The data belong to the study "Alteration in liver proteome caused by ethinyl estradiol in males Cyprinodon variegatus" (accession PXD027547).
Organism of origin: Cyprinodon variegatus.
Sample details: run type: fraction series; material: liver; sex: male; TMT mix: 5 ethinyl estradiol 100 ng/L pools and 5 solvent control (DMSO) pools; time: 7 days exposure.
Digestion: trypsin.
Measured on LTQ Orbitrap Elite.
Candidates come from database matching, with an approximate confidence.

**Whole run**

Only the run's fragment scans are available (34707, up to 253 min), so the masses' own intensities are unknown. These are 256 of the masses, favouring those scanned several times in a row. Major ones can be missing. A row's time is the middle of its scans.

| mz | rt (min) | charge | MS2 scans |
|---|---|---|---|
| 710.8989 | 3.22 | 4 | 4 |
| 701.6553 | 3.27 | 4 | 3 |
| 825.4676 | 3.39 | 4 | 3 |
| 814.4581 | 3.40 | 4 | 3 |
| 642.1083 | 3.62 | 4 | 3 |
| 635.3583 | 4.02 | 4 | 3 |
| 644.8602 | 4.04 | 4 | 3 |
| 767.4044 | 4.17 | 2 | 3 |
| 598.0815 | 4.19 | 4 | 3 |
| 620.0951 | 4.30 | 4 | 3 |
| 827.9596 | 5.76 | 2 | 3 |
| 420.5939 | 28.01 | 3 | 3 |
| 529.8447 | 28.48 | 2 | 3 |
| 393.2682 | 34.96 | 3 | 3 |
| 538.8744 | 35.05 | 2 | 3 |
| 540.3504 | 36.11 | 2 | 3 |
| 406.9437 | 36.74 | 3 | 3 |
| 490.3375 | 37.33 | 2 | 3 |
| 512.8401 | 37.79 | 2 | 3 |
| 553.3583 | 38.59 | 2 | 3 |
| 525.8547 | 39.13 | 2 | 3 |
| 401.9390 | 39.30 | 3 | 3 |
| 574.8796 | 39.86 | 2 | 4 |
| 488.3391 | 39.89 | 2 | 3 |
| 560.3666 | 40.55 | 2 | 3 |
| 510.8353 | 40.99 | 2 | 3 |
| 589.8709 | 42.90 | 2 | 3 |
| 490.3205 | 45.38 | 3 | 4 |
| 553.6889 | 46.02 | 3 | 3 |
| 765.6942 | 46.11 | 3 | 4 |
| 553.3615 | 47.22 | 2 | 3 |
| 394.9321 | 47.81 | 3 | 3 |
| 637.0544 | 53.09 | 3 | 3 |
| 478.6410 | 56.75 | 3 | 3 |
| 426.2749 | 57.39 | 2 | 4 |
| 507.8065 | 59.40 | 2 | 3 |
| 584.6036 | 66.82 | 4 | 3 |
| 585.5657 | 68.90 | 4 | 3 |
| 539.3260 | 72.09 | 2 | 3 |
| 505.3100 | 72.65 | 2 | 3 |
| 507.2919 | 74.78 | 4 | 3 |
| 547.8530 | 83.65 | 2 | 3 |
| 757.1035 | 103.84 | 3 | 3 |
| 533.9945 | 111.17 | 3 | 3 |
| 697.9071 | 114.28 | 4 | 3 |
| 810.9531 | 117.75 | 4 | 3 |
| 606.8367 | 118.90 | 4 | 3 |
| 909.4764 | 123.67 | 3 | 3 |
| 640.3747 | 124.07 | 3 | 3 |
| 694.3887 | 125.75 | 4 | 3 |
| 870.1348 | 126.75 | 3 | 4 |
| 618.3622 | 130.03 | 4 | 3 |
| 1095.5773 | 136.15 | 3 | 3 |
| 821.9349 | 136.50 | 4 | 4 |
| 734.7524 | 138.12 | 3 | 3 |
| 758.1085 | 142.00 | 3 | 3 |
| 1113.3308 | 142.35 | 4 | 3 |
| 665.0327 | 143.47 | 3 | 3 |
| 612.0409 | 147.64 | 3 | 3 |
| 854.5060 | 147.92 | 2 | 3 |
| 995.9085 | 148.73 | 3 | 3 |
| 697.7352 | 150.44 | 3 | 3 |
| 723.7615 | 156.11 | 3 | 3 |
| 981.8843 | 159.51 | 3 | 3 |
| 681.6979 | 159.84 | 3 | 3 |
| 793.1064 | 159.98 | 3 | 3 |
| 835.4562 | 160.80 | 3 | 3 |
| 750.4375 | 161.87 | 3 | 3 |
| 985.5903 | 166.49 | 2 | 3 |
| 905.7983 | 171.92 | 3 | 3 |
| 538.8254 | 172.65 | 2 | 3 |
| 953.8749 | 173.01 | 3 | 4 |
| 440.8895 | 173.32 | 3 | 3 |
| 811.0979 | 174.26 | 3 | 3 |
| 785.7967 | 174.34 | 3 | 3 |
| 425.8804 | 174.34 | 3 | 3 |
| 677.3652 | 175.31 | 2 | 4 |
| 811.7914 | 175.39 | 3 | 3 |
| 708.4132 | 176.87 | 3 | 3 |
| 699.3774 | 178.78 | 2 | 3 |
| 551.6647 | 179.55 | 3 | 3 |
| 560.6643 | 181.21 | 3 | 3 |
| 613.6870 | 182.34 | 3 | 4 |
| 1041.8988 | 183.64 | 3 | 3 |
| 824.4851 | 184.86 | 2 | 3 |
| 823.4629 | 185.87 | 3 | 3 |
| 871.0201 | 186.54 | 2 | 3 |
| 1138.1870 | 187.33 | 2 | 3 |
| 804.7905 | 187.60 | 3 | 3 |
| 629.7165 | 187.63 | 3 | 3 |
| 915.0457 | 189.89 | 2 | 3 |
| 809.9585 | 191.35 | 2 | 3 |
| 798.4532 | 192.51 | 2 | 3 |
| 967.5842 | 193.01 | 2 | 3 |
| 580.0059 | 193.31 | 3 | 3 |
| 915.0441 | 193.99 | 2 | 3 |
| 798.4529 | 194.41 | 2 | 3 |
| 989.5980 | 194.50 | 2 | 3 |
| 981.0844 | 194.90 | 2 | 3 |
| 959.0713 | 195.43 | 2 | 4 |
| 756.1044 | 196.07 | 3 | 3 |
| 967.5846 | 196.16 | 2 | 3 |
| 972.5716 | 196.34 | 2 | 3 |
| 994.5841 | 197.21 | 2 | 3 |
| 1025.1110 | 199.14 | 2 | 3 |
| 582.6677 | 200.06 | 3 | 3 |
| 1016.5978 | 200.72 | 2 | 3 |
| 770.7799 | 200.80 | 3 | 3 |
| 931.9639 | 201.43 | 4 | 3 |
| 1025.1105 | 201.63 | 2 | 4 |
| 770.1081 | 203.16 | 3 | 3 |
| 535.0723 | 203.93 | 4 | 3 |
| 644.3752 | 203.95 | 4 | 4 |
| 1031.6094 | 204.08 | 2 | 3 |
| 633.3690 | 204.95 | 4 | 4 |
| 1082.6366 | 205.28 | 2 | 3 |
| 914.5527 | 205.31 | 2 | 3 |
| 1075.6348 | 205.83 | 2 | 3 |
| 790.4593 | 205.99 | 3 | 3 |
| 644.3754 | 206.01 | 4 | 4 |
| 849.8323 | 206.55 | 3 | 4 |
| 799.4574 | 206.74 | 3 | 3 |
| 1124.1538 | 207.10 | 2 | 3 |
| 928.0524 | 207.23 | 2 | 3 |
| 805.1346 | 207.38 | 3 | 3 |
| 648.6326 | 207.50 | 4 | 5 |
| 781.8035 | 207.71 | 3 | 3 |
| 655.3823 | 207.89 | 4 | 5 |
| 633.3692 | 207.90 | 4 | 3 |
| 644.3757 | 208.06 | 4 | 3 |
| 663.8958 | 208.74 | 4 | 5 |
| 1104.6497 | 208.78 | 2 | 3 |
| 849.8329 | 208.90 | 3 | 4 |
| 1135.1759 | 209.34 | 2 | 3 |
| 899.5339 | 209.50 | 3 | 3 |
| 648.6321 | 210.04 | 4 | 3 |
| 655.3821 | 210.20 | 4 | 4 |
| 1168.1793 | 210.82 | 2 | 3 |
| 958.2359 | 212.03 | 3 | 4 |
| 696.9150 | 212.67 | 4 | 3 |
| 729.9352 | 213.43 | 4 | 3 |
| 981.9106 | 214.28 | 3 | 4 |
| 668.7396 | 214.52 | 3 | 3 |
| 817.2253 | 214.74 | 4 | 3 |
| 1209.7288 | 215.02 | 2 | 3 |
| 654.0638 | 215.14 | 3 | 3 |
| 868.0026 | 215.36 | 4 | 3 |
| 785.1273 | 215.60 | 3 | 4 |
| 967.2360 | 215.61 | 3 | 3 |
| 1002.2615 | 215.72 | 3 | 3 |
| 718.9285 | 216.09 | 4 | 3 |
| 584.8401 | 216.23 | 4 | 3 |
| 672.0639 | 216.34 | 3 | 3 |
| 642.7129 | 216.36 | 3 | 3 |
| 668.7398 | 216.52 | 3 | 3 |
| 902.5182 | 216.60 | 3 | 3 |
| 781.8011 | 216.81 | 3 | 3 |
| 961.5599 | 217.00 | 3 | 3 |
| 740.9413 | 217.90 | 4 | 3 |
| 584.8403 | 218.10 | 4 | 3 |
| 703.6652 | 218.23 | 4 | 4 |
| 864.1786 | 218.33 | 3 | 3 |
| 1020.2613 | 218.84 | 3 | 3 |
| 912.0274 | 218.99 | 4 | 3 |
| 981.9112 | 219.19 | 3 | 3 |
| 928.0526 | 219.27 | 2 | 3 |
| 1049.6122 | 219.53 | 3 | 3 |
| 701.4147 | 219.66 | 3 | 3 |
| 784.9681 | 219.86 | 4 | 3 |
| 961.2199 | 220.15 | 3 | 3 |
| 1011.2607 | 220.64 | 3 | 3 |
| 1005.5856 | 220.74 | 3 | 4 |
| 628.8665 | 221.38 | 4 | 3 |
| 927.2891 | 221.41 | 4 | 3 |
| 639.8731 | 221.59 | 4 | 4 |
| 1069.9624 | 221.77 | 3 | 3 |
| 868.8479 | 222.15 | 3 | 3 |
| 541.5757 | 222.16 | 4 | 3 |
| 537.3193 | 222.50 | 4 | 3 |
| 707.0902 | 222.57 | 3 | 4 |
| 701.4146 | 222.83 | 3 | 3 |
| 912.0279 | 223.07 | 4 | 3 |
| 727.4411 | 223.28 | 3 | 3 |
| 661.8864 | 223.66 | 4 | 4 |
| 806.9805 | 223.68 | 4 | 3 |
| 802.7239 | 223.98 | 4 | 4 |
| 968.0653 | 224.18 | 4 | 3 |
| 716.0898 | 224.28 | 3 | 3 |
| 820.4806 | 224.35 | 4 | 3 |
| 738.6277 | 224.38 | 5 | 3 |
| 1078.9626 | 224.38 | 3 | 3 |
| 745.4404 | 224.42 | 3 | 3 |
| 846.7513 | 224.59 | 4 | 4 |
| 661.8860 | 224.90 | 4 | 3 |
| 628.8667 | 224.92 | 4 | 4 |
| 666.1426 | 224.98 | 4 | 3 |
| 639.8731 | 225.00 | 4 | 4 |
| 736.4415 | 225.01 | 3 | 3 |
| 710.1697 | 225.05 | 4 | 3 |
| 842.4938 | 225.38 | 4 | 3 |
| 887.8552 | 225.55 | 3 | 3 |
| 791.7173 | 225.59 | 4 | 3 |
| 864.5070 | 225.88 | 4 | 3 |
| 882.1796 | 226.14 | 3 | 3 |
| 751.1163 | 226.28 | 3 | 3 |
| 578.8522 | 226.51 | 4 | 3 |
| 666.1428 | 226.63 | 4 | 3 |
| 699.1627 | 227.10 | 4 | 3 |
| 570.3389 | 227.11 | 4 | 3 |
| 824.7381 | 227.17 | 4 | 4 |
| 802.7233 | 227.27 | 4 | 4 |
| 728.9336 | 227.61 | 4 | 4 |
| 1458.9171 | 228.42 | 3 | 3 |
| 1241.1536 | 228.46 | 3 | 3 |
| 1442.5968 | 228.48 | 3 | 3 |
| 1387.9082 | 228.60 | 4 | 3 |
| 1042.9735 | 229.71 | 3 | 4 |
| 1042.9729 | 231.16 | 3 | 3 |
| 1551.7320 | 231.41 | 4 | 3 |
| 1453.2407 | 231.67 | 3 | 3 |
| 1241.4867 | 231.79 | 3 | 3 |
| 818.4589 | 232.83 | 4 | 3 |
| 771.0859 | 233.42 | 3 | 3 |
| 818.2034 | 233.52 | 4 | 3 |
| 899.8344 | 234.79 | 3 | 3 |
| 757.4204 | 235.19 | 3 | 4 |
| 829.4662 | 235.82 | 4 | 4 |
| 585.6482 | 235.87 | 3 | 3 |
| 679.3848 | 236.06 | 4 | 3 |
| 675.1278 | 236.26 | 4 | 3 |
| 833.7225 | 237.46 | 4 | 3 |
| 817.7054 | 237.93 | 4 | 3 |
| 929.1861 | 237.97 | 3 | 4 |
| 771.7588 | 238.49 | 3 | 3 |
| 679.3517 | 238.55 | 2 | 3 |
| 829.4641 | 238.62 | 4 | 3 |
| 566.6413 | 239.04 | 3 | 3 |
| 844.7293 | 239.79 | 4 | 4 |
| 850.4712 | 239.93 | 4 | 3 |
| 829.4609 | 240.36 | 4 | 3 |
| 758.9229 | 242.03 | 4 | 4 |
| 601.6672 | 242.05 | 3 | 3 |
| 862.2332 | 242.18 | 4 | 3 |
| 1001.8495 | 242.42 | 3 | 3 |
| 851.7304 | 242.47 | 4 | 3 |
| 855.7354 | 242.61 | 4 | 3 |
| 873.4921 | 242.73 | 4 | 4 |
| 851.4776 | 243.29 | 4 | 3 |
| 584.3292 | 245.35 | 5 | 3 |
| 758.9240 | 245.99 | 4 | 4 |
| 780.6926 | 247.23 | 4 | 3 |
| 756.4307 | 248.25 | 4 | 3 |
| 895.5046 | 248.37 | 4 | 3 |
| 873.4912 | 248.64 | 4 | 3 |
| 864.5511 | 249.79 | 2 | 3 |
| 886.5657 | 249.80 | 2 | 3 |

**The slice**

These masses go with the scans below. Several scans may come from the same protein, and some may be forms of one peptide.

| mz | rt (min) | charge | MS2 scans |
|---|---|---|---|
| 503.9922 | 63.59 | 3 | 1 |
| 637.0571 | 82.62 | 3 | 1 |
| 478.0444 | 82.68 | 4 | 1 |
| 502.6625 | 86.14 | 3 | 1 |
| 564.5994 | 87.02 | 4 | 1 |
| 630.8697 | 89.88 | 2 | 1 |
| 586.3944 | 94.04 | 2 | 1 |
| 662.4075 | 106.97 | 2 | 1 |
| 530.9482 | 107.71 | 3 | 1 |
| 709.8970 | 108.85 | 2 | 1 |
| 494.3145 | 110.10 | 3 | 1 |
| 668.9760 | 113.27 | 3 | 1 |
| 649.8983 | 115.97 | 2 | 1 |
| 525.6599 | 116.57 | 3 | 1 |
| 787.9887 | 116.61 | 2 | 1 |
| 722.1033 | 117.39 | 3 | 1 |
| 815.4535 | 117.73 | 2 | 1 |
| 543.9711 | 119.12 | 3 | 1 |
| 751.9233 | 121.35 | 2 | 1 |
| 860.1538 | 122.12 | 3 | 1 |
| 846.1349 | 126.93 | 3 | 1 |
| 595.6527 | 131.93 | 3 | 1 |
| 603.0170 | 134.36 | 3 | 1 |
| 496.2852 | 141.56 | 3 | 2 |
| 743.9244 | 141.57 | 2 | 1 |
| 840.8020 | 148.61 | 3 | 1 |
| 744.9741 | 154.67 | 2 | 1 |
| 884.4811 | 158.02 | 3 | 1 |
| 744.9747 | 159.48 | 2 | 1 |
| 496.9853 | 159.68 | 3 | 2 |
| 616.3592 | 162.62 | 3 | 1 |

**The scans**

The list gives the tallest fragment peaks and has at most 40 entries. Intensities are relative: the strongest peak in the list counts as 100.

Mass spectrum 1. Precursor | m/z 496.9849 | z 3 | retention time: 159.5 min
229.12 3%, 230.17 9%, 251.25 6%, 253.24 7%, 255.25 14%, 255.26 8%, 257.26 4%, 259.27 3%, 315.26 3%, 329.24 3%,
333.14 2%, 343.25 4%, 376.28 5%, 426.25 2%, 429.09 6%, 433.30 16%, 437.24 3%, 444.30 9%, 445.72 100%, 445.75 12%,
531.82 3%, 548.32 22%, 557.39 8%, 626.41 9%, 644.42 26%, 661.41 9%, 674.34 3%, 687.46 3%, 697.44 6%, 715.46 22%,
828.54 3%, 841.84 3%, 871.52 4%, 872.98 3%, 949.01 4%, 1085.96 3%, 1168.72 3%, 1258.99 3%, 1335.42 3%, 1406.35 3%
Peak labels: b4 at 644.42 | b5 at 715.46 | y3 at 548.32 | y2 at 433.30 | y4 at 661.41 | b2 at 444.30 | b4-H2O at 626.41 | tag ion at 230.17 | b3 at 557.39 | b5-H2O at 697.44 | y1 at 376.28 | b1 at 343.25 | a1 at 315.26 | b6 at 828.54 | a5 at 687.46
Assignment: (tmt)-LTLSALIDGK(tmt)
Est. probability: 60%
Close rivals: (tmt)-LTLSALLDGK(tmt) - 35%
From: Non-selective voltage-gated ion channel VDAC3 (A0A3Q2EEF7)

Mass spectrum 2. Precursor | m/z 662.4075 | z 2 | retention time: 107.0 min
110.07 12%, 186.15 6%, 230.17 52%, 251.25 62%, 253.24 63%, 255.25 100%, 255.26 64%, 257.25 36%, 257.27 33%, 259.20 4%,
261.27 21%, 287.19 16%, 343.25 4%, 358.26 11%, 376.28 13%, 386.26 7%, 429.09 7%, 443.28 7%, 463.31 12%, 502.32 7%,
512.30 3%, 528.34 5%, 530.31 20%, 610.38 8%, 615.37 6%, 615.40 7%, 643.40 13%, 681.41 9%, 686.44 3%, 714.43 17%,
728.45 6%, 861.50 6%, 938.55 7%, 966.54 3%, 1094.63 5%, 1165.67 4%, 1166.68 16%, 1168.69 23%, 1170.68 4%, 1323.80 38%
Peak labels: tag ion at 230.17 | parent at 1323.80 | b4 at 530.31 | b6 at 714.43 | b1 at 287.19 | b5 at 643.40 | y1 at 376.28 | y2 at 463.31 | a2 at 358.26 | y4 at 681.41 | y3 at 610.38 | a5 at 615.40 | b3 at 443.28 | b2 at 386.26 | a4 at 502.32 | y7 at 938.55 | b7 at 861.50 | a1 at 259.20 | a6 at 686.44 | b4-H2O at 512.30
Assignment: (tmt)-GVGSLAFSK(tmt)
Est. probability: 99%
Close rivals: -
From: EMAP like 4 (A0A3Q2CQF3)

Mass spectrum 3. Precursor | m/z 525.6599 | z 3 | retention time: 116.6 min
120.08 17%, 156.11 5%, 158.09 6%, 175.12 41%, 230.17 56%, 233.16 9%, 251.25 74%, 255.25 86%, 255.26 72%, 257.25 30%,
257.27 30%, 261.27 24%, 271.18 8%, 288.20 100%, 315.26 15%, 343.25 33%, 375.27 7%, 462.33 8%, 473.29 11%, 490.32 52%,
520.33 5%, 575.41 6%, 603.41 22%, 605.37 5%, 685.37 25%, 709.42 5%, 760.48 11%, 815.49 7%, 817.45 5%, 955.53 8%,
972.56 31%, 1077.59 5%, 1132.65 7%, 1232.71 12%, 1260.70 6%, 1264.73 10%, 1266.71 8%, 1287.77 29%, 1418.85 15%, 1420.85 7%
Peak labels: y2 at 288.20 | tag ion at 230.17 | b2 at 490.32 | y1 at 175.12 | b1 at 343.25 | y6 at 972.56 | b7 at 1287.77 | int PDK(tmt)D at 685.37 | b3 at 603.41 | F immonium at 120.08 | a1 at 315.26 | y8 at 1232.71 | y4 at 760.48 | int DK(tmt) at 473.29 | y2-NH3 at 271.18 | a2 at 462.33 | y6-NH3 at 955.53 | b5 at 815.49 | y1-NH3 at 158.09 | a3 at 575.41
Assignment: (tmt)-LFIPDK(tmt)DLR
Est. probability: 99%
Close rivals: -
From: Alanine--glyoxylate aminotransferase (A0A3Q2FHK7)

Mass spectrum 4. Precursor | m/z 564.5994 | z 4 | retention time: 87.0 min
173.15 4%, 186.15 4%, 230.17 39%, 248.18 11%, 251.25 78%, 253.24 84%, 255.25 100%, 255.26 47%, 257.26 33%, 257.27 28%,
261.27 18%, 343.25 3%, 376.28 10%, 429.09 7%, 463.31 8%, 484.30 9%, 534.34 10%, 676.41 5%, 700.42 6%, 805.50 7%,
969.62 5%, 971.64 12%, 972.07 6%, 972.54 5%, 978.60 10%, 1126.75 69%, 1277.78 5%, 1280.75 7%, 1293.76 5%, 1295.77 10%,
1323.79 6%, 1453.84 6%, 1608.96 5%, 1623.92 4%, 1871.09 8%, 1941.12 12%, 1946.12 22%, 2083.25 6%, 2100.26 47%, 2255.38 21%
Peak labels: tag ion at 230.17 | parent at 2255.38 | y3 at 534.34 | y1 at 376.28 | b4 at 978.60 | b6^3 at 484.30 | y6 at 805.50 | y8 at 1277.78 | b8 at 1608.96
Assignment: (tmt)-YK(tmt)LDK(tmt)DASLSAK(tmt)
Est. probability: 90%
Close rivals: -
From: Non-selective voltage-gated ion channel VDAC3 (A0A3Q2EEF7)

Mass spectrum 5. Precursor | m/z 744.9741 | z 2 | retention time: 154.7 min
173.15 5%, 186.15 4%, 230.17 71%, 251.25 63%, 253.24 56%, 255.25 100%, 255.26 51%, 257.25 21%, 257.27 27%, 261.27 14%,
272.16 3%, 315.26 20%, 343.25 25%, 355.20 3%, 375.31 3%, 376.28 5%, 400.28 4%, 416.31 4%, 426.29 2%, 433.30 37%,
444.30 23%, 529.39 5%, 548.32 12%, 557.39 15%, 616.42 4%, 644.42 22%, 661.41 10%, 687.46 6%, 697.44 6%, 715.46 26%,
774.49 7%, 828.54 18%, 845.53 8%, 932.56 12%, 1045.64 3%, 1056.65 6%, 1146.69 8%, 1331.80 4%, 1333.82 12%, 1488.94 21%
Peak labels: tag ion at 230.17 | y2 at 433.30 | b5 at 715.46 | b1 at 343.25 | b2 at 444.30 | b4 at 644.42 | parent at 1488.94 | a1 at 315.26 | b6 at 828.54 | b3 at 557.39 | y3 at 548.32 | y7 at 932.56 | y4 at 661.41 | y6 at 845.53 | y9 at 1146.69 | y5 at 774.49 | b8 at 1056.65 | b5-H2O at 697.44 | a5 at 687.46 | a3 at 529.39 | y1 at 376.28 | a4 at 616.42 | a2 at 416.31 | int LSA at 272.16 | y8 at 1045.64 | b2-H2O at 426.29
Assignment: (tmt)-LTLSALIDGK(tmt)
Est. probability: 60%
Close rivals: (tmt)-LTLSALLDGK(tmt) - 35%
From: Non-selective voltage-gated ion channel VDAC3 (A0A3Q2EEF7)

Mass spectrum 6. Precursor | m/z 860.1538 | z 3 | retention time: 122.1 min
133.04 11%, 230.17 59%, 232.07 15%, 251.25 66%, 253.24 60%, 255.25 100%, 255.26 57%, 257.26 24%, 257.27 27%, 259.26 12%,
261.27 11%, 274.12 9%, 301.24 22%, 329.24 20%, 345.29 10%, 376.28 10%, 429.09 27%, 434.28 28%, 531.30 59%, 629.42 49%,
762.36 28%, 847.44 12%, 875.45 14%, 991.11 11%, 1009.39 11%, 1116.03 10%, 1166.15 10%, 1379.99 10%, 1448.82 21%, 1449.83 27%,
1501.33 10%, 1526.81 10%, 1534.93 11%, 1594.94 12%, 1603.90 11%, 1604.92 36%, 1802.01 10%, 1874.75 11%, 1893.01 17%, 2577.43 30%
Peak labels: b3 at 531.30 | tag ion at 230.17 | y4 at 629.42 | y13 at 1604.92 | b5 at 762.36 | a1 at 301.24 | b1 at 329.24 | b6 at 875.45 | C(cam) immonium at 133.04 | y1 at 376.28
Assignment: (tmt)-VSN(deam)AC(cam)LVGVGYTQTLRPGVK(tmt)
Est. probability: 90%
Close rivals: -
From: Non-selective voltage-gated ion channel VDAC3 (A0A3Q2EEF7)

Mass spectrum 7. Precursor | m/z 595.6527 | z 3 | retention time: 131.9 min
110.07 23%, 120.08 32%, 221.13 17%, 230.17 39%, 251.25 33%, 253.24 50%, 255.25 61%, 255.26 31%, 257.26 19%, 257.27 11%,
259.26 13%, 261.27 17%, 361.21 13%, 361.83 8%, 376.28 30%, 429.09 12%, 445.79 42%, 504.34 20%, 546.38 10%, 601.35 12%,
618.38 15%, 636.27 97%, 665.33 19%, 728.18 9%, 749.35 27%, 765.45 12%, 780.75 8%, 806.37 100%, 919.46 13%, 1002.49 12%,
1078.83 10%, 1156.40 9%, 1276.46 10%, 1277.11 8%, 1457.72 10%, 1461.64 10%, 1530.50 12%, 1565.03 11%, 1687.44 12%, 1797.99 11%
Peak labels: b5 at 806.37 | b3 at 636.27 | tag ion at 230.17 | F immonium at 120.08 | y1 at 376.28 | b4 at 749.35 | y2 at 504.34 | y3 at 618.38 | b6 at 919.46 | b1 at 361.21 | y3-NH3 at 601.35 | b7-H2O at 1002.49 | y4 at 765.45
Assignment: (tmt)-MC(cam)DLGLTFNQK(tmt)
Est. probability: 99%
Close rivals: -
From: Non-selective voltage-gated ion channel VDAC3 (A0A3Q2EEF7)

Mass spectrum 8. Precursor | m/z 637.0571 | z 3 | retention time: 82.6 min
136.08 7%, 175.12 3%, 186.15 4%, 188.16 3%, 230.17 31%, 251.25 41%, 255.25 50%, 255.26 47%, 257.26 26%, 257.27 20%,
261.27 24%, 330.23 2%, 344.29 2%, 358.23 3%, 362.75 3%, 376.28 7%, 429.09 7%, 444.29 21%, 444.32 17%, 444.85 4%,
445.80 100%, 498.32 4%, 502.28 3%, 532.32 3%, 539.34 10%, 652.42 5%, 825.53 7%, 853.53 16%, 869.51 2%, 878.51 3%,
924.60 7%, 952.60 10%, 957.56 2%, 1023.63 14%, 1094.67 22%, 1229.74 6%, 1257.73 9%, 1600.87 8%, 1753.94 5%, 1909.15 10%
Peak labels: tag ion at 230.17 | b6 at 1094.67 | b3 at 853.53 | b5 at 1023.63 | y2 at 539.34 | parent at 1909.15 | b4 at 952.60 | b7 at 1257.73 | Y immonium at 136.08 | y1 at 376.28 | a4 at 924.60 | a3 at 825.53 | a7 at 1229.74 | y3 at 652.42 | b2^2 at 362.75 | y6 at 957.56
Assignment: (tmt)-HK(tmt)EVAAYLYK(tmt)
Est. probability: 99%
Close rivals: -
From: Alanine--glyoxylate aminotransferase (A0A3Q2FHK7)

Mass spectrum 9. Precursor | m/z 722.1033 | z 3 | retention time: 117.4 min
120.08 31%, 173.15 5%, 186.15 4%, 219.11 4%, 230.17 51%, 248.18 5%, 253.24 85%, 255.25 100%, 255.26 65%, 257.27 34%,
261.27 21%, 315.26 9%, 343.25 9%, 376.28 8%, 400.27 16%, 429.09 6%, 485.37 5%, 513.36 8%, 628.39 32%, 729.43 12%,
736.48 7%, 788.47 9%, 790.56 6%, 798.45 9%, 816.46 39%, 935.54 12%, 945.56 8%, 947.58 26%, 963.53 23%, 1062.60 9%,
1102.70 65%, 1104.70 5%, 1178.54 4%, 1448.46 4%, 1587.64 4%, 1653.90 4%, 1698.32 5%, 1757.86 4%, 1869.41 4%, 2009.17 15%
Peak labels: y6 at 1102.70 | tag ion at 230.17 | b6 at 816.46 | b4 at 628.39 | F immonium at 120.08 | b7 at 963.53 | b2 at 400.27 | b5 at 729.43 | a7 at 935.54 | b1 at 343.25 | b6-H2O at 798.45 | a6 at 788.47 | b8 at 1062.60 | a1 at 315.26 | y1 at 376.28 | b3 at 513.36 | y3 at 790.56 | a3 at 485.37
Assignment: (tmt)-LGLDTSFVPNTGK(tmt)K(tmt)
Est. probability: 99%
Close rivals: -
From: Non-selective voltage-gated ion channel VDAC3 (A0A3Q2EEF7)

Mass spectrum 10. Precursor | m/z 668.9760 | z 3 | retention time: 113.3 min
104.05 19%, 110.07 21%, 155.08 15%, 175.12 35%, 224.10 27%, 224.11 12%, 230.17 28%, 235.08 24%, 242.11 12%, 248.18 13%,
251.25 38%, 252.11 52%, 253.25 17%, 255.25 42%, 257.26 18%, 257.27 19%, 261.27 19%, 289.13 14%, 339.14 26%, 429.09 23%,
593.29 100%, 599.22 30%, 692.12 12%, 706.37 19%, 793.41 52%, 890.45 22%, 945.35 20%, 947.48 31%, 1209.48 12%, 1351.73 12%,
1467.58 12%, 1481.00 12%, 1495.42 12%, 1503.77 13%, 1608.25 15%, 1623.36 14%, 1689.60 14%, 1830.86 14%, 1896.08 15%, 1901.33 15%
Peak labels: y5 at 593.29 | b2 at 252.11 | y7 at 793.41 | y1 at 175.12 | y9 at 947.48 | b5 at 599.22 | int GPS-H2O at 224.10 | b3 at 339.14 | b2-NH3 at 235.08 | y8 at 890.45 | H immonium at 110.07 | b9 at 945.35 | y6 at 706.37 | M immonium at 104.05 | int GP at 155.08 | y2-NH3 at 289.13 | int GPS at 242.11 | a2 at 224.11
Assignment: NHSMEMTGGLGPSIGMVMR
Est. probability: 99%
Close rivals: -
From: Alanine--glyoxylate aminotransferase (A0A3Q2FHK7)

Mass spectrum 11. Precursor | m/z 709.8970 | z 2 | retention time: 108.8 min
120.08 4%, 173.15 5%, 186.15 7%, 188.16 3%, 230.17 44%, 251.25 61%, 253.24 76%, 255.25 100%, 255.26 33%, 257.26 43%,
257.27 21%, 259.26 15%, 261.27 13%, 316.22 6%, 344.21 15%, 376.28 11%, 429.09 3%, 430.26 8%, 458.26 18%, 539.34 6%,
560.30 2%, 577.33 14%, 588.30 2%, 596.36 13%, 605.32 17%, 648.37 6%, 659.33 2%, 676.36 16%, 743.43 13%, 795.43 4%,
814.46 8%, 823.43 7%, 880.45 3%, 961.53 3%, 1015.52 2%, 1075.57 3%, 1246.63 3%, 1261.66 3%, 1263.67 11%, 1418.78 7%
Peak labels: tag ion at 230.17 | b2 at 458.26 | b3 at 605.32 | b4 at 676.36 | b1 at 344.21 | a3 at 577.33 | y3 at 596.36 | y4 at 743.43 | y1 at 376.28 | a2 at 430.26 | y5 at 814.46 | b5 at 823.43 | parent at 1418.78 | y2 at 539.34 | a1 at 316.22 | a4 at 648.37 | a5 at 795.43 | F immonium at 120.08 | y6 at 961.53 | y7 at 1075.57 | b6 at 880.45 | b3-NH3 at 588.30 | b4-NH3 at 659.33
Assignment: (tmt)-NNFAFGYK(tmt)
Est. probability: 99%
Close rivals: -
From: Non-selective voltage-gated ion channel VDAC3 (A0A3Q2EEF7)

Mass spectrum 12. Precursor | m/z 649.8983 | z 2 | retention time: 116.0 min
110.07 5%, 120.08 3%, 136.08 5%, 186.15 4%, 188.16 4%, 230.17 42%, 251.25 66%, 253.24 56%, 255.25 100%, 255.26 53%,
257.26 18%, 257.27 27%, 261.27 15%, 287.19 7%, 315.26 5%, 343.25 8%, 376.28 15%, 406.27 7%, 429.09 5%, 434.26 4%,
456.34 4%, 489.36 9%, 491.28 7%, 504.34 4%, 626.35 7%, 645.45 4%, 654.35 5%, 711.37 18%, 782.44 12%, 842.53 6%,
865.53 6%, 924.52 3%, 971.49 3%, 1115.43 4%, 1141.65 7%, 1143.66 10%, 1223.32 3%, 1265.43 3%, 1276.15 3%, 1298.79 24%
Peak labels: tag ion at 230.17 | parent at 1298.79 | b5 at 711.37 | y1 at 376.28 | y2 at 489.36 | b3 at 491.28 | a2 at 406.27 | a4 at 626.35 | b1 at 287.19 | y6 at 865.53 | b4 at 654.35 | Y immonium at 136.08 | y4 at 645.45 | b2 at 434.26 | F immonium at 120.08
Assignment: (tmt)-GFGYGVLK(tmt)
Est. probability: 99%
Close rivals: -
From: Non-selective voltage-gated ion channel VDAC3 (A0A3Q2EEF7)

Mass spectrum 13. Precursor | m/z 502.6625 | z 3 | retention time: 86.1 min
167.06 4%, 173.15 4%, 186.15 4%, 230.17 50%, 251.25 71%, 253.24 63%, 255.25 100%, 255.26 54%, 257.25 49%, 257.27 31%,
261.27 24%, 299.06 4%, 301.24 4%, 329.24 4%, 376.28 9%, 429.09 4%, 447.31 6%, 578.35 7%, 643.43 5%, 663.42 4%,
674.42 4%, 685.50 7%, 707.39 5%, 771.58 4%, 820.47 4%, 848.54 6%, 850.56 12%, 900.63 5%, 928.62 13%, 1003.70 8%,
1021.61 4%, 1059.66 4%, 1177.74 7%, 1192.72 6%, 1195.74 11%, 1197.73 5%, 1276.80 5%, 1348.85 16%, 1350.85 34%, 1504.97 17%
Peak labels: tag ion at 230.17 | b4 at 928.62 | y1 at 376.28 | y6 at 1177.74 | y3 at 578.35 | y2 at 447.31 | y4 at 707.39 | a4 at 900.63 | b1 at 329.24 | y5 at 820.47 | a3 at 771.58 | a1 at 301.24 | b5 at 1059.66
Assignment: (tmt)-VK(tmt)LEMAK(tmt)
Est. probability: 90%
Close rivals: -
From: Mitochondrial proton/calcium exchanger protein (A0A3Q2CFZ5)

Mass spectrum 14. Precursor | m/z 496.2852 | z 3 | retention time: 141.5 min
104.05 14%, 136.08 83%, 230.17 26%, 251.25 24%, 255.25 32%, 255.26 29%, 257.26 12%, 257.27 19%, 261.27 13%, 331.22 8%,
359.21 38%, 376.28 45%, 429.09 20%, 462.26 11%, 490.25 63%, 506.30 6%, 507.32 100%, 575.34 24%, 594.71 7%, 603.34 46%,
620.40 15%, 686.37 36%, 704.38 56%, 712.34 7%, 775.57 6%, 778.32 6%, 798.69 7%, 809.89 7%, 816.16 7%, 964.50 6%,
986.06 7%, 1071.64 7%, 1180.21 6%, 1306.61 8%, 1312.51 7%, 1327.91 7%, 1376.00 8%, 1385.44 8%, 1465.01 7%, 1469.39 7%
Peak labels: y2 at 507.32 | Y immonium at 136.08 | b2 at 490.25 | b4 at 704.38 | b3 at 603.34 | y1 at 376.28 | b1 at 359.21 | b4-H2O at 686.37 | tag ion at 230.17 | a3 at 575.34 | y3 at 620.40 | M immonium at 104.05 | a2 at 462.26 | a1 at 331.22
Assignment: (tmt)-EMLTYIMK(tmt)
Est. probability: 99%
Close rivals: -
From: Alanine--glyoxylate aminotransferase (A0A3Q2FHK7)

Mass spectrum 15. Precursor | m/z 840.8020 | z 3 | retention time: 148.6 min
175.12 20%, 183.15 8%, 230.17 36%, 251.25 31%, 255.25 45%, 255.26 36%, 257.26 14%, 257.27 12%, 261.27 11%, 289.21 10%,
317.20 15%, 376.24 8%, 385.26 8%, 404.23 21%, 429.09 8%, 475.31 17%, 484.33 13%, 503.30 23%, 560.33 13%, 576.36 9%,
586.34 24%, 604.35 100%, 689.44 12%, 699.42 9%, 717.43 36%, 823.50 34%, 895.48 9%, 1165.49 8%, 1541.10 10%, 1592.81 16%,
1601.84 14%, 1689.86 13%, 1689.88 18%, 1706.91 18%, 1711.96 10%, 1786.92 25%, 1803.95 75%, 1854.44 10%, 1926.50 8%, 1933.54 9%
Peak labels: b4 at 604.35 | y15 at 1803.95 | tag ion at 230.17 | b5 at 717.43 | y7 at 823.50 | b4-H2O at 586.34 | b3 at 503.30 | b2 at 404.23 | y1 at 175.12 | y14 at 1706.91 | y14-NH3 at 1689.88 | a3 at 475.31 | b1 at 317.20 | y4 at 484.33 | a5 at 689.44 | a1 at 289.21 | b5-H2O at 699.42 | a4 at 576.36 | y3 at 385.26 | a2 at 376.24
Assignment: (tmt)-SSVTIPPPEC(cam)MLRPLEVPLR
Est. probability: 99%
Close rivals: -
From: Alanine--glyoxylate aminotransferase (A0A3Q2FHK7)

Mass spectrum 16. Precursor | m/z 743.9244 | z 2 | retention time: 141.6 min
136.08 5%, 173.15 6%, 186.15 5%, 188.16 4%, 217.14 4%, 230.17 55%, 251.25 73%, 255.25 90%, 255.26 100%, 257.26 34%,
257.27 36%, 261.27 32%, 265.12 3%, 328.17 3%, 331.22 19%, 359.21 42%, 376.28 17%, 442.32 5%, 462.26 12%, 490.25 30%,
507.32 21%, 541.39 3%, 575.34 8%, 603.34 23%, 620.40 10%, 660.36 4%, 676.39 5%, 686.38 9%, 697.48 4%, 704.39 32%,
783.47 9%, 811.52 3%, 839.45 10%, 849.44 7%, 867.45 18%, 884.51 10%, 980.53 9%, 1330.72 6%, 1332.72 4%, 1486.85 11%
The same neutral mass as scan 14, at another charge and at about the same time. Recurring here: scan 14's b1, b2, b3, b4, y1, y2 and y3.
Peak labels: tag ion at 230.17 | b1 at 359.21 | b4 at 704.39 | b2 at 490.25 | b3 at 603.34 | y2 at 507.32 | a1 at 331.22 | b5 at 867.45 | y1 at 376.28 | a2 at 462.26 | parent at 1486.85 | a5 at 839.45 | y3 at 620.40 | y5 at 884.51 | b4-H2O at 686.38 | y4 at 783.47 | b6 at 980.53 | a3 at 575.34 | b5-H2O at 849.44 | a4 at 676.39 | Y immonium at 136.08
Assignment: (tmt)-EMLTYIMK(tmt)
Est. probability: 99%
Close rivals: -
From: Alanine--glyoxylate aminotransferase (A0A3Q2FHK7)

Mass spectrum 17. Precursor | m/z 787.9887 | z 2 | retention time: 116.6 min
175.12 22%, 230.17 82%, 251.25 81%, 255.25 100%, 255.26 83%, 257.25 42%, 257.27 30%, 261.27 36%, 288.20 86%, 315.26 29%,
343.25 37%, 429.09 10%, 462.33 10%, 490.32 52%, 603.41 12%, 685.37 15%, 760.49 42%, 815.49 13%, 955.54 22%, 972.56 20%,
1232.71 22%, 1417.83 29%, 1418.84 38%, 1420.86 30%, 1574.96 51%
Same neutral mass as scan 3, in a different charge state and at about the same time. The peaks in common include scan 3's b2, b3, b5, y1, y2, y4, y6 and y8.
Peak labels: y2 at 288.20 | tag ion at 230.17 | b2 at 490.32 | parent at 1574.96 | y4 at 760.49 | b1 at 343.25 | a1 at 315.26 | y1 at 175.12 | y8 at 1232.71 | y6-NH3 at 955.54 | y6 at 972.56 | int PDK(tmt)D at 685.37 | b5 at 815.49 | b3 at 603.41 | a2 at 462.33
Assignment: (tmt)-LFIPDK(tmt)DLR
Est. probability: 99%
Close rivals: -
From: Alanine--glyoxylate aminotransferase (A0A3Q2FHK7)

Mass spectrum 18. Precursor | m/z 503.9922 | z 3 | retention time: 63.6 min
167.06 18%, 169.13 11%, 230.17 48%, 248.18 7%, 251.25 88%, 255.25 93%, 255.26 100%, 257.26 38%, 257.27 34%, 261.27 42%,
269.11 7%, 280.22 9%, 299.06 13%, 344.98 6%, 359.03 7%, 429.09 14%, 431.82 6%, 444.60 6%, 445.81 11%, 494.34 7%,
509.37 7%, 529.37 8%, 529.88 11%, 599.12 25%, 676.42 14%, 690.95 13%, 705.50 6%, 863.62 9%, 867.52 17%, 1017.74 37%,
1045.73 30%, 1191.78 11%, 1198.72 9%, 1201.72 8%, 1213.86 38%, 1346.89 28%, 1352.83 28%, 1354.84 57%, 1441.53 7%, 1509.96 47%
Peak labels: no assignments
Assignment: unassigned

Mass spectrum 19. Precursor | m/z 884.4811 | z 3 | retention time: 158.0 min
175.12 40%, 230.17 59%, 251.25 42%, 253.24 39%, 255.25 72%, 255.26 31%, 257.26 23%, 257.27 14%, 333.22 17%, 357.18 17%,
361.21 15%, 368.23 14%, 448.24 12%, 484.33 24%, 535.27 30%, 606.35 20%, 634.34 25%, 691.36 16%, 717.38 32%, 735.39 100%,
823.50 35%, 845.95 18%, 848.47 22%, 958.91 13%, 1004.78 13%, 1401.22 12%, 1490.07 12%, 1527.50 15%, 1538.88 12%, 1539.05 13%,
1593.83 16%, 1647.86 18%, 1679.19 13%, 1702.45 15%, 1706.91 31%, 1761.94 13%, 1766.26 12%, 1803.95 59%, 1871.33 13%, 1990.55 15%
Relative to scan 15, the neutral mass is about 131.04 Da heavier. Recurring here: scan 15's y1, y4, y7, y14 and y15. Shifted by that mass: scan 15's b1 to 448.24 (b2 here), b2 to 535.27 (b3 here), b3 to 634.34 (b4 here), b4 to 735.39 (b5 here), b5 to 848.47 (b6 here).
Peak labels: b5 at 735.39 | y15 at 1803.95 | tag ion at 230.17 | y1 at 175.12 | y7 at 823.50 | b5-H2O at 717.38 | y14 at 1706.91 | b3 at 535.27 | b4 at 634.34 | y4 at 484.33 | b6 at 848.47 | a4 at 606.35 | a1 at 333.22 | b1 at 361.21 | y3-NH3 at 368.23 | b2 at 448.24
Assignment: (tmt)-MSSVTIPPPEC(cam)MLRPLEVPLR
Est. probability: 99%
Close rivals: -
From: Alanine--glyoxylate aminotransferase (A0A3Q2FHK7)

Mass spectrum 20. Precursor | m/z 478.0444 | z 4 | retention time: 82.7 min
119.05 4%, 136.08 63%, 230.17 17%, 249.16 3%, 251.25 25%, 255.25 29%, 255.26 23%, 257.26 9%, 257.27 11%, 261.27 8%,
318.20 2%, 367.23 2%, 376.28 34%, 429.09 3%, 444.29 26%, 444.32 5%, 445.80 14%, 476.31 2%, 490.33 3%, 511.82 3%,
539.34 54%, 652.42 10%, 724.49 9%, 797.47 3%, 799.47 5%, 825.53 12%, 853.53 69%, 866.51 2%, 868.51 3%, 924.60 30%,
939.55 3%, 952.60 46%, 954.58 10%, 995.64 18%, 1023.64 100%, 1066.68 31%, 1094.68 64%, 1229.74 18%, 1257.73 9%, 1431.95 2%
The same neutral mass as scan 8, at another charge and at about the same time. The peaks in common include that scan's b3, b4, b5, b6, b7, y1, y2 and y3.
Peak labels: b5 at 1023.64 | b3 at 853.53 | b6 at 1094.68 | Y immonium at 136.08 | y2 at 539.34 | b4 at 952.60 | y1 at 376.28 | a6 at 1066.68 | a4 at 924.60 | a5 at 995.64 | a7 at 1229.74 | tag ion at 230.17 | a3 at 825.53 | y3 at 652.42 | b7 at 1257.73 | b2 at 724.49 | b4^3 at 318.20 | b1 at 367.23
Assignment: (tmt)-HK(tmt)EVAAYLYK(tmt)
Est. probability: 99%
Close rivals: -
From: Alanine--glyoxylate aminotransferase (A0A3Q2FHK7)

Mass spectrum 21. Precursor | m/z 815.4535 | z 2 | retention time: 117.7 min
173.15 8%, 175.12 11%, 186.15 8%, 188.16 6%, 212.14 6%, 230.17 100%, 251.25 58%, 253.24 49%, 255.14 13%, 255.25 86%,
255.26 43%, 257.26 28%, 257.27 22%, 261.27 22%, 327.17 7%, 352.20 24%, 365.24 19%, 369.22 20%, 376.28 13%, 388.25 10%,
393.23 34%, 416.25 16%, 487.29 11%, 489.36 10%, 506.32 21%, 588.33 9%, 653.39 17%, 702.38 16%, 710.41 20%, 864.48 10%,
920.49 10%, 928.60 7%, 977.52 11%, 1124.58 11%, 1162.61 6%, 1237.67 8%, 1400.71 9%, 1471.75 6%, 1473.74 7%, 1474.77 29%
Peak labels: tag ion at 230.17 | b1 at 393.23 | y3-NH3 at 352.20 | b2 at 506.32 | y3 at 369.22 | b4 at 710.41 | a1 at 365.24 | b3 at 653.39 | y2-NH3 at 255.14 | y10 at 977.52 | y1 at 175.12 | y11 at 1124.58 | y9 at 920.49 | b6 at 864.48 | y12 at 1237.67 | b9 at 1162.61
Assignment: (tmt)-YLFGPGPSNVPPR
Est. probability: 99%
Close rivals: -
From: Alanine--glyoxylate aminotransferase (A0A3Q2FHK7)

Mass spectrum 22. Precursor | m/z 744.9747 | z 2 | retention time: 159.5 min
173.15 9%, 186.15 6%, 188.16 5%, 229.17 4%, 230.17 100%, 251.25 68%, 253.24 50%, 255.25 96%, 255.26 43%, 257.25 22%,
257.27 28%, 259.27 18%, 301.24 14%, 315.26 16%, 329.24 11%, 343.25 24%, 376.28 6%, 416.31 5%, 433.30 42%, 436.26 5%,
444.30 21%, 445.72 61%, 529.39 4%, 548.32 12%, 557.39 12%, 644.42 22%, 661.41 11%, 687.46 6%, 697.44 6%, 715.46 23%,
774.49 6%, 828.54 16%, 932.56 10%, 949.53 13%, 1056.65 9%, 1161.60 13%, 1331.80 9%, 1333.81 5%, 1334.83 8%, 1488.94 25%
Peak labels: tag ion at 230.17 | y2 at 433.30 | parent at 1488.94 | b1 at 343.25 | b5 at 715.46 | b4 at 644.42 | b2 at 444.30 | a1 at 315.26 | b6 at 828.54 | b3 at 557.39 | y3 at 548.32 | y4 at 661.41 | y7 at 932.56 | b8 at 1056.65 | y5 at 774.49 | y1 at 376.28 | b5-H2O at 697.44 | a5 at 687.46 | a2 at 416.31 | a3 at 529.39
Assignment: (tmt)-LTLSALIDGK(tmt)
Est. probability: 60%
Close rivals: (tmt)-LTLSALLDGK(tmt) - 35%
From: Non-selective voltage-gated ion channel VDAC3 (A0A3Q2EEF7)

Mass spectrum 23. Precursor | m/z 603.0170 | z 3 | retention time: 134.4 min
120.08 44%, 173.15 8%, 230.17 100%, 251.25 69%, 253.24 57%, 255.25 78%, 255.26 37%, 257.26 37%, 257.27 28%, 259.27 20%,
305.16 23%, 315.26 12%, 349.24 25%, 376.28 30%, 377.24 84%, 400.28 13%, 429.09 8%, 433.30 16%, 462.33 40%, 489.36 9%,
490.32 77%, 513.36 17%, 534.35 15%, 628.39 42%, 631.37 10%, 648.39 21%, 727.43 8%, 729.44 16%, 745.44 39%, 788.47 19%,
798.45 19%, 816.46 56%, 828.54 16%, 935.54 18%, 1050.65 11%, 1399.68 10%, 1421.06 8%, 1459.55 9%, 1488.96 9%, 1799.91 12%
Compared with scan 9, this peptide measures about 357.26 Da lighter. Shared peaks include that scan's b2, b3, b4, b5, b6 and y1. Moved by the same mass: that scan's y3 to 433.30 (y2 here), y6 to 745.44 (y5 here).
Peak labels: tag ion at 230.17 | b6 at 816.46 | F immonium at 120.08 | b4 at 628.39 | y5 at 745.44 | y1 at 376.28 | y4 at 648.39 | b6-H2O at 798.45 | a6 at 788.47 | b3 at 513.36 | y2 at 433.30 | b5 at 729.44 | y3 at 534.35 | b2 at 400.28 | a1 at 315.26 | y4-NH3 at 631.37 | y5-H2O at 727.43
Assignment: (tmt)-LGLDTSFVPNTGK(tmt)
Est. probability: 99%
Close rivals: -
From: Non-selective voltage-gated ion channel VDAC3 (A0A3Q2EEF7)

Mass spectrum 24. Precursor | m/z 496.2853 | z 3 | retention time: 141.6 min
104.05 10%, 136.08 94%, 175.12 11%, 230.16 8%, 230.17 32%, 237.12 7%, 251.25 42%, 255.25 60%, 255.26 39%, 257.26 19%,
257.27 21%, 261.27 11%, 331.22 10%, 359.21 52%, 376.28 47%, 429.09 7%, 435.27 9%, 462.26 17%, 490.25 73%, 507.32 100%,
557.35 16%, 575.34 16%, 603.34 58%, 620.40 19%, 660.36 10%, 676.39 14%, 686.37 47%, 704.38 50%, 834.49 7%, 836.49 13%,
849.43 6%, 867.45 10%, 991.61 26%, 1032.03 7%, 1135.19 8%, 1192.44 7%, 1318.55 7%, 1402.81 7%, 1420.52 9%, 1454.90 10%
The same neutral mass as scan 16, at another charge and at about the same time. Recurring here: that scan's b1, b2, b3, b4, b5, y1, y2 and y3.
Peak labels: y2 at 507.32 | Y immonium at 136.08 | b2 at 490.25 | b3 at 603.34 | b1 at 359.21 | b4 at 704.38 | b4-H2O at 686.37 | y1 at 376.28 | tag ion at 230.17 | y3 at 620.40 | a2 at 462.26 | a3 at 575.34 | a4 at 676.39 | a1 at 331.22 | M immonium at 104.05 | b5 at 867.45 | b5-H2O at 849.43
Assignment: (tmt)-EMLTYIMK(tmt)
Est. probability: 99%
Close rivals: -
From: Alanine--glyoxylate aminotransferase (A0A3Q2FHK7)

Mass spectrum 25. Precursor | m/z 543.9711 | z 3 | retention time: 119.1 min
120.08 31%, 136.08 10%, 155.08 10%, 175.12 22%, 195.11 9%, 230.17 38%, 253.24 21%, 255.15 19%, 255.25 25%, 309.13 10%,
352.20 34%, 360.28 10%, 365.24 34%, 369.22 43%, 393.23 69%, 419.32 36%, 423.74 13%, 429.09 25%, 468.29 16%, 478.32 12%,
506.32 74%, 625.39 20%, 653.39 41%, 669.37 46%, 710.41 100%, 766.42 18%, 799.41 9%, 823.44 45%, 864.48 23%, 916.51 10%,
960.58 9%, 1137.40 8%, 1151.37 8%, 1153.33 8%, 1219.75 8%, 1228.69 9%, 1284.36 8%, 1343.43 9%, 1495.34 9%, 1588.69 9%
Same neutral mass as scan 21, in a different charge state. Recurring here: that scan's b1, b2, b3, b4, b6, y1 and y3.
Peak labels: b4 at 710.41 | b2 at 506.32 | b1 at 393.23 | y6 at 669.37 | y8 at 823.44 | y3 at 369.22 | b3 at 653.39 | tag ion at 230.17 | y3-NH3 at 352.20 | a1 at 365.24 | F immonium at 120.08 | b6 at 864.48 | y1 at 175.12 | a3 at 625.39 | y2-NH3 at 255.15 | y7 at 766.42 | y4 at 468.29 | a2 at 478.32 | int GP at 155.08 | Y immonium at 136.08 | int PP at 195.11
Assignment: (tmt)-YLFGPGPSNVPPR
Est. probability: 99%
Close rivals: -
From: Alanine--glyoxylate aminotransferase (A0A3Q2FHK7)

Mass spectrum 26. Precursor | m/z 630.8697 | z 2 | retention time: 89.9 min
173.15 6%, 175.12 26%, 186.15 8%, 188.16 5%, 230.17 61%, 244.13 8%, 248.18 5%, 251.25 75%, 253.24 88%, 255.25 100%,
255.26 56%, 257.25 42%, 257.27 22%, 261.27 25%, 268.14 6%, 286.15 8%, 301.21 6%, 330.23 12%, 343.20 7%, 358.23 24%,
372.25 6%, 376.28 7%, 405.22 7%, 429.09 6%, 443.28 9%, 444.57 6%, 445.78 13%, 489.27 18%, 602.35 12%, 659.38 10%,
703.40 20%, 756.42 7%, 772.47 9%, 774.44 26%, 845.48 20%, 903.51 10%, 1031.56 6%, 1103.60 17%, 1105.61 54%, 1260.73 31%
Peak labels: tag ion at 230.17 | parent at 1260.73 | b5 at 774.44 | y1 at 175.12 | b1 at 358.23 | b6 at 845.48 | b4 at 703.40 | b2 at 489.27 | a1 at 330.23 | b3 at 602.35 | y8 at 903.51 | y6 at 659.38 | y7 at 772.47 | int TAA at 244.13 | y2-NH3 at 286.15 | b5-H2O at 756.42
Assignment: (tmt)-QMITAAIQR
Est. probability: 99%
Close rivals: -
From: Serpin domain-containing protein (A0A3Q2DCA6)

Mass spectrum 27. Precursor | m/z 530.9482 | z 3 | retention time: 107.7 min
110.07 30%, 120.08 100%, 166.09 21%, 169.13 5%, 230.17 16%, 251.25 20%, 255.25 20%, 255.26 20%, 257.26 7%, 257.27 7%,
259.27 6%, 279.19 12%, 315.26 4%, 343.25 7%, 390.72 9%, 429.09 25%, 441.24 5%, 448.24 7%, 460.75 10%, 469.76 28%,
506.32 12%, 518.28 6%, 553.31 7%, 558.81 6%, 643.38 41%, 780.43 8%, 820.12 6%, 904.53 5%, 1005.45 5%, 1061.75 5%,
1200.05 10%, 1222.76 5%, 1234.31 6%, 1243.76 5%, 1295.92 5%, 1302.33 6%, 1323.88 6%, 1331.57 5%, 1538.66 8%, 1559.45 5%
Peak labels: F immonium at 120.08 | b3 at 643.38 | H immonium at 110.07 | b6^2 at 469.76 | y1 at 166.09 | tag ion at 230.17 | b2 at 506.32 | b6-H2O^2 at 460.75 | b4^2 at 390.72 | b4 at 780.43 | b1 at 343.25 | b7^2 at 518.28 | b8-H2O^2 at 558.81 | b5^2 at 441.24 | a1 at 315.26
Assignment: (tmt)-LYHHTGPVSGFF
Est. probability: 99%
Close rivals: -
From: Alanine--glyoxylate aminotransferase (A0A3Q2FHK7)

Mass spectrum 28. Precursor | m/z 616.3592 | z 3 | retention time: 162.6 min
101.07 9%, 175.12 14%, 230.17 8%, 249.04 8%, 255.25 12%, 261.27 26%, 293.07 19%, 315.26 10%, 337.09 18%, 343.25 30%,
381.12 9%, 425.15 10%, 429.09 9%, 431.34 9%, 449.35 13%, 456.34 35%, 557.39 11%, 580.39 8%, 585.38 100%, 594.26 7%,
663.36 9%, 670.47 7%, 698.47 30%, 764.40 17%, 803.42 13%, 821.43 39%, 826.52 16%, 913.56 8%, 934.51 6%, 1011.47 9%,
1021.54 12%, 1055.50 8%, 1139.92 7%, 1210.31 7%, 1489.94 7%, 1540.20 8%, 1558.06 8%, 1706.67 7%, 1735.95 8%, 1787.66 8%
Peak labels: b3 at 585.38 | y7 at 821.43 | b2 at 456.34 | b1 at 343.25 | b4 at 698.47 | y6 at 764.40 | b5 at 826.52 | y1 at 175.12 | y7-H2O at 803.42 | y9 at 1021.54 | a3 at 557.39 | a1 at 315.26 | Q immonium at 101.07 | y5 at 663.36 | tag ion at 230.17 | b6 at 913.56 | a4 at 670.47 | y8 at 934.51
Assignment: (tmt)-LLELQSIGTNNFLR
Est. probability: 99%
Close rivals: -
From: Mitochondrial proton/calcium exchanger protein (A0A3Q2CFZ5)

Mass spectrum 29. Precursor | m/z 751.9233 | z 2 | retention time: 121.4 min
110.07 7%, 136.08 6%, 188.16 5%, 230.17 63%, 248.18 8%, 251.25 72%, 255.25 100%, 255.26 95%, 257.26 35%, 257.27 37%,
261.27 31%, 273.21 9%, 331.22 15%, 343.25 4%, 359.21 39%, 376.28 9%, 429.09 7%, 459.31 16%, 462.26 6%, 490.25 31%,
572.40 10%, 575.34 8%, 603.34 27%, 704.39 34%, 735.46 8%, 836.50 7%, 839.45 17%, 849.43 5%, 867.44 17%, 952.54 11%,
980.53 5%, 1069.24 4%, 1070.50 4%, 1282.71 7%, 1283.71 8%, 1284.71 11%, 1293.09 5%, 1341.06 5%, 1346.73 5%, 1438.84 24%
Relative to scan 16, this peptide measures about 16.00 Da heavier. Shared peaks include that scan's b1, b2, b3, b4, b5, b6 and y1.
Peak labels: tag ion at 230.17 | b1 at 359.21 | b4 at 704.39 | b2 at 490.25 | b3 at 603.34 | b5 at 867.44 | a5 at 839.45 | y2-CH4SO at 459.31 | a1 at 331.22 | a6 at 952.54 | y3-CH4SO at 572.40 | y1 at 376.28 | a3 at 575.34 | y4-CH4SO at 735.46 | y5-CH4SO at 836.50 | a2 at 462.26 | Y immonium at 136.08 | b5-H2O at 849.43 | b6 at 980.53
Assignment: (tmt)-EMLTYIM(ox)K(tmt)
Est. probability: 99%
Close rivals: -
From: Alanine--glyoxylate aminotransferase (A0A3Q2FHK7)

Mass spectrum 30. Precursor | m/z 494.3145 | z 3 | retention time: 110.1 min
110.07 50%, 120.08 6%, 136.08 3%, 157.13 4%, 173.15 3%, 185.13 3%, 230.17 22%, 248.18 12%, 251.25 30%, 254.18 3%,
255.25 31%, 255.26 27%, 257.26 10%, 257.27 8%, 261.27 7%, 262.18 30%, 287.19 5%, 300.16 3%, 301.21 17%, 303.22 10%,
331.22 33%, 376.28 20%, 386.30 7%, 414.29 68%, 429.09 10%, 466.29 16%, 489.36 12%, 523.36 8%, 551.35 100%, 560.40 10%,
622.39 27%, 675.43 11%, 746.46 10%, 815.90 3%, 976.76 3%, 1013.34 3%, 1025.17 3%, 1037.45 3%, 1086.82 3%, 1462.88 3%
Peak labels: b3 at 551.35 | b2 at 414.29 | H immonium at 110.07 | b4 at 622.39 | tag ion at 230.17 | y1 at 376.28 | b1 at 301.21 | y2 at 489.36 | y4 at 675.43 | y5 at 746.46 | y3 at 560.40 | a3 at 523.36 | a2 at 386.30 | int AL-CO at 157.13 | int LAD at 300.16 | int AL at 185.13
Assignment: (tmt)-ALHALADALK(tmt)
Est. probability: 99%
Close rivals: -
From: Alanine--glyoxylate aminotransferase (A0A3Q2FHK7)

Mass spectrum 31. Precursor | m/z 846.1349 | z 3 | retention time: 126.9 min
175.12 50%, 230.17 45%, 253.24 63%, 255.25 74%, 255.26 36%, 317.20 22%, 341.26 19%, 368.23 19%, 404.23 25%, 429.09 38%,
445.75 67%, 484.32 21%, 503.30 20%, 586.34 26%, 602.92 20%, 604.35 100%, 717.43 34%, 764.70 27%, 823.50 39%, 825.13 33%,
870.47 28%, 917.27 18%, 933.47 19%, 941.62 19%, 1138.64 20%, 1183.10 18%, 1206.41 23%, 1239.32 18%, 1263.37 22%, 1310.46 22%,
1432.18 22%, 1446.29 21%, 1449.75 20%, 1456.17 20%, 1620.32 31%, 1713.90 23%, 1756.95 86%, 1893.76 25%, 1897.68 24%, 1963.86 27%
Peak labels: b4 at 604.35 | y1 at 175.12 | tag ion at 230.17 | y7 at 823.50 | b5 at 717.43 | b4-H2O at 586.34 | b2 at 404.23 | b13 at 1713.90 | b1 at 317.20 | y4 at 484.32 | b3 at 503.30 | y3-NH3 at 368.23
Assignment: (tmt)-SSVTIPPPEC(cam)M(ox)LRPLEVPLR
Est. probability: 40%
Close rivals: (tmt)-SSVTIP(ox)PPEC(cam)MLRPLEVPLR - 15%; (tmt)-SSVTIPP(ox)PEC(cam)MLRPLEVPLR - 15%; (tmt)-SSVTIPPP(ox)EC(cam)MLRPLEVPLR - 15%
From: Alanine--glyoxylate aminotransferase (A0A3Q2FHK7)

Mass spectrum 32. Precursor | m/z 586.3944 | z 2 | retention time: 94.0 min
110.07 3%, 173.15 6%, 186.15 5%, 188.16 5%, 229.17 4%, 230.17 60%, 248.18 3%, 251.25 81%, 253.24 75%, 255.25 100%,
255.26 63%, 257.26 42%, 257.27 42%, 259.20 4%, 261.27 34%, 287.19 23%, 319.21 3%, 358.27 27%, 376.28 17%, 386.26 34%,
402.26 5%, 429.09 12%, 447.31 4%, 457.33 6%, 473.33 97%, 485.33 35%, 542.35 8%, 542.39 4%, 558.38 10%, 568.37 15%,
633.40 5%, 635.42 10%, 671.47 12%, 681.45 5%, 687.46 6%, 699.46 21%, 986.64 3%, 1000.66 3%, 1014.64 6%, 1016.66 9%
Peak labels: y2 at 473.33 | tag ion at 230.17 | b3 at 485.33 | b2 at 386.26 | a2 at 358.27 | b1 at 287.19 | b5 at 699.46 | y1 at 376.28 | b4-H2O at 568.37 | a5 at 671.47 | y4 at 687.46 | a3 at 457.33 | b5-H2O at 681.45 | a1 at 259.20
Assignment: (tmt)-GVVTIPK(tmt)
Est. probability: 70%
Close rivals: -
From: alcohol dehydrogenase (NADP(+)) (A0A3Q2CG69), if the peptide is right

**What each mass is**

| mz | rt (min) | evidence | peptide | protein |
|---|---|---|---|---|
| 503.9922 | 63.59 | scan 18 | not assigned | - |
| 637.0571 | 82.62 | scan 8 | (tmt)-HK(tmt)EVAAYLYK(tmt) | Alanine--glyoxylate aminotransferase (A0A3Q2FHK7) |
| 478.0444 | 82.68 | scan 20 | (tmt)-HK(tmt)EVAAYLYK(tmt) | Alanine--glyoxylate aminotransferase (A0A3Q2FHK7) |
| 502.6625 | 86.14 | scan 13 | (tmt)-VK(tmt)LEMAK(tmt) | Mitochondrial proton/calcium exchanger protein (A0A3Q2CFZ5) |
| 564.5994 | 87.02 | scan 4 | (tmt)-YK(tmt)LDK(tmt)DASLSAK(tmt) | Non-selective voltage-gated ion channel VDAC3 (A0A3Q2EEF7) |
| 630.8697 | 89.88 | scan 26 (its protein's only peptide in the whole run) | (tmt)-QMITAAIQR | Serpin domain-containing protein (A0A3Q2DCA6) (rests on one peptide) |
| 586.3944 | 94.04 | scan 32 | (tmt)-GVVTIPK(tmt) (uncertain) | alcohol dehydrogenase (NADP(+)) (A0A3Q2CG69), if the peptide is right |
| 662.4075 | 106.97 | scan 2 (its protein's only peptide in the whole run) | (tmt)-GVGSLAFSK(tmt) | EMAP like 4 (A0A3Q2CQF3) (rests on one peptide) |
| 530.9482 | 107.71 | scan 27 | (tmt)-LYHHTGPVSGFF | Alanine--glyoxylate aminotransferase (A0A3Q2FHK7) |
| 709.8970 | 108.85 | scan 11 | (tmt)-NNFAFGYK(tmt) | Non-selective voltage-gated ion channel VDAC3 (A0A3Q2EEF7) |
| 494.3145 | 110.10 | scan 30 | (tmt)-ALHALADALK(tmt) | Alanine--glyoxylate aminotransferase (A0A3Q2FHK7) |
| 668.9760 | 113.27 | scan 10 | NHSMEMTGGLGPSIGMVMR | Alanine--glyoxylate aminotransferase (A0A3Q2FHK7) |
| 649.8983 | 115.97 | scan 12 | (tmt)-GFGYGVLK(tmt) | Non-selective voltage-gated ion channel VDAC3 (A0A3Q2EEF7) |
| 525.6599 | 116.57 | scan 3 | (tmt)-LFIPDK(tmt)DLR | Alanine--glyoxylate aminotransferase (A0A3Q2FHK7) |
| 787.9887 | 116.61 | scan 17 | (tmt)-LFIPDK(tmt)DLR | Alanine--glyoxylate aminotransferase (A0A3Q2FHK7) |
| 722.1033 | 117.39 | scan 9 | (tmt)-LGLDTSFVPNTGK(tmt)K(tmt) | Non-selective voltage-gated ion channel VDAC3 (A0A3Q2EEF7) |
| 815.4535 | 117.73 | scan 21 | (tmt)-YLFGPGPSNVPPR | Alanine--glyoxylate aminotransferase (A0A3Q2FHK7) |
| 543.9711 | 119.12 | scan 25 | (tmt)-YLFGPGPSNVPPR | Alanine--glyoxylate aminotransferase (A0A3Q2FHK7) |
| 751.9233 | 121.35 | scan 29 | (tmt)-EMLTYIM(ox)K(tmt) | Alanine--glyoxylate aminotransferase (A0A3Q2FHK7) |
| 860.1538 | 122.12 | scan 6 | (tmt)-VSN(deam)AC(cam)LVGVGYTQTLRPGVK(tmt) | Non-selective voltage-gated ion channel VDAC3 (A0A3Q2EEF7) |
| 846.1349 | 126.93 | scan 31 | (tmt)-SSVTIPPPEC(cam)M(ox)LRPLEVPLR (site uncertain) | Alanine--glyoxylate aminotransferase (A0A3Q2FHK7) |
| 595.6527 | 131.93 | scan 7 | (tmt)-MC(cam)DLGLTFNQK(tmt) | Non-selective voltage-gated ion channel VDAC3 (A0A3Q2EEF7) |
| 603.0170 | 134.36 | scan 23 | (tmt)-LGLDTSFVPNTGK(tmt) | Non-selective voltage-gated ion channel VDAC3 (A0A3Q2EEF7) |
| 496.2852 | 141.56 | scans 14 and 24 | (tmt)-EMLTYIMK(tmt) | Alanine--glyoxylate aminotransferase (A0A3Q2FHK7) |
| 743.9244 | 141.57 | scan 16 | (tmt)-EMLTYIMK(tmt) | Alanine--glyoxylate aminotransferase (A0A3Q2FHK7) |
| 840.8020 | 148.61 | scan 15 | (tmt)-SSVTIPPPEC(cam)MLRPLEVPLR | Alanine--glyoxylate aminotransferase (A0A3Q2FHK7) |
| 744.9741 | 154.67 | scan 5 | (tmt)-LTLSALIDGK(tmt) (I or L uncertain) | Non-selective voltage-gated ion channel VDAC3 (A0A3Q2EEF7) |
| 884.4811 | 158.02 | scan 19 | (tmt)-MSSVTIPPPEC(cam)MLRPLEVPLR | Alanine--glyoxylate aminotransferase (A0A3Q2FHK7) |
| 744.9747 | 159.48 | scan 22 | (tmt)-LTLSALIDGK(tmt) (I or L uncertain) | Non-selective voltage-gated ion channel VDAC3 (A0A3Q2EEF7) |
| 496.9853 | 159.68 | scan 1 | (tmt)-LTLSALIDGK(tmt) (I or L uncertain) | Non-selective voltage-gated ion channel VDAC3 (A0A3Q2EEF7) |
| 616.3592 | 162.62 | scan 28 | (tmt)-LLELQSIGTNNFLR | Mitochondrial proton/calcium exchanger protein (A0A3Q2CFZ5) |

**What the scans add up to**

- Scans 1, 4, 5, 6, 7, 9, 11, 12, 22 and 23: 8 peptides of Non-selective voltage-gated ion channel VDAC3 (A0A3Q2EEF7). These scans cover residues 60-67, 103-113, 136-149, 206-213 and 264-305 of its 322 residues.
- Scans 3, 8, 10, 14, 15, 16, 17, 19, 20, 21, 24, 25, 27, 29, 30 and 31: 9 peptides of Alanine--glyoxylate aminotransferase (A0A3Q2FHK7). These scans cover residues 39-72, 296-307, 328-337, 346-354, 371-397 and 413-422 of its 429 residues.
- Scans 13 and 28: 2 peptides of Mitochondrial proton/calcium exchanger protein (A0A3Q2CFZ5). These scans cover residues 142-148 and 218-231 of its 637 residues.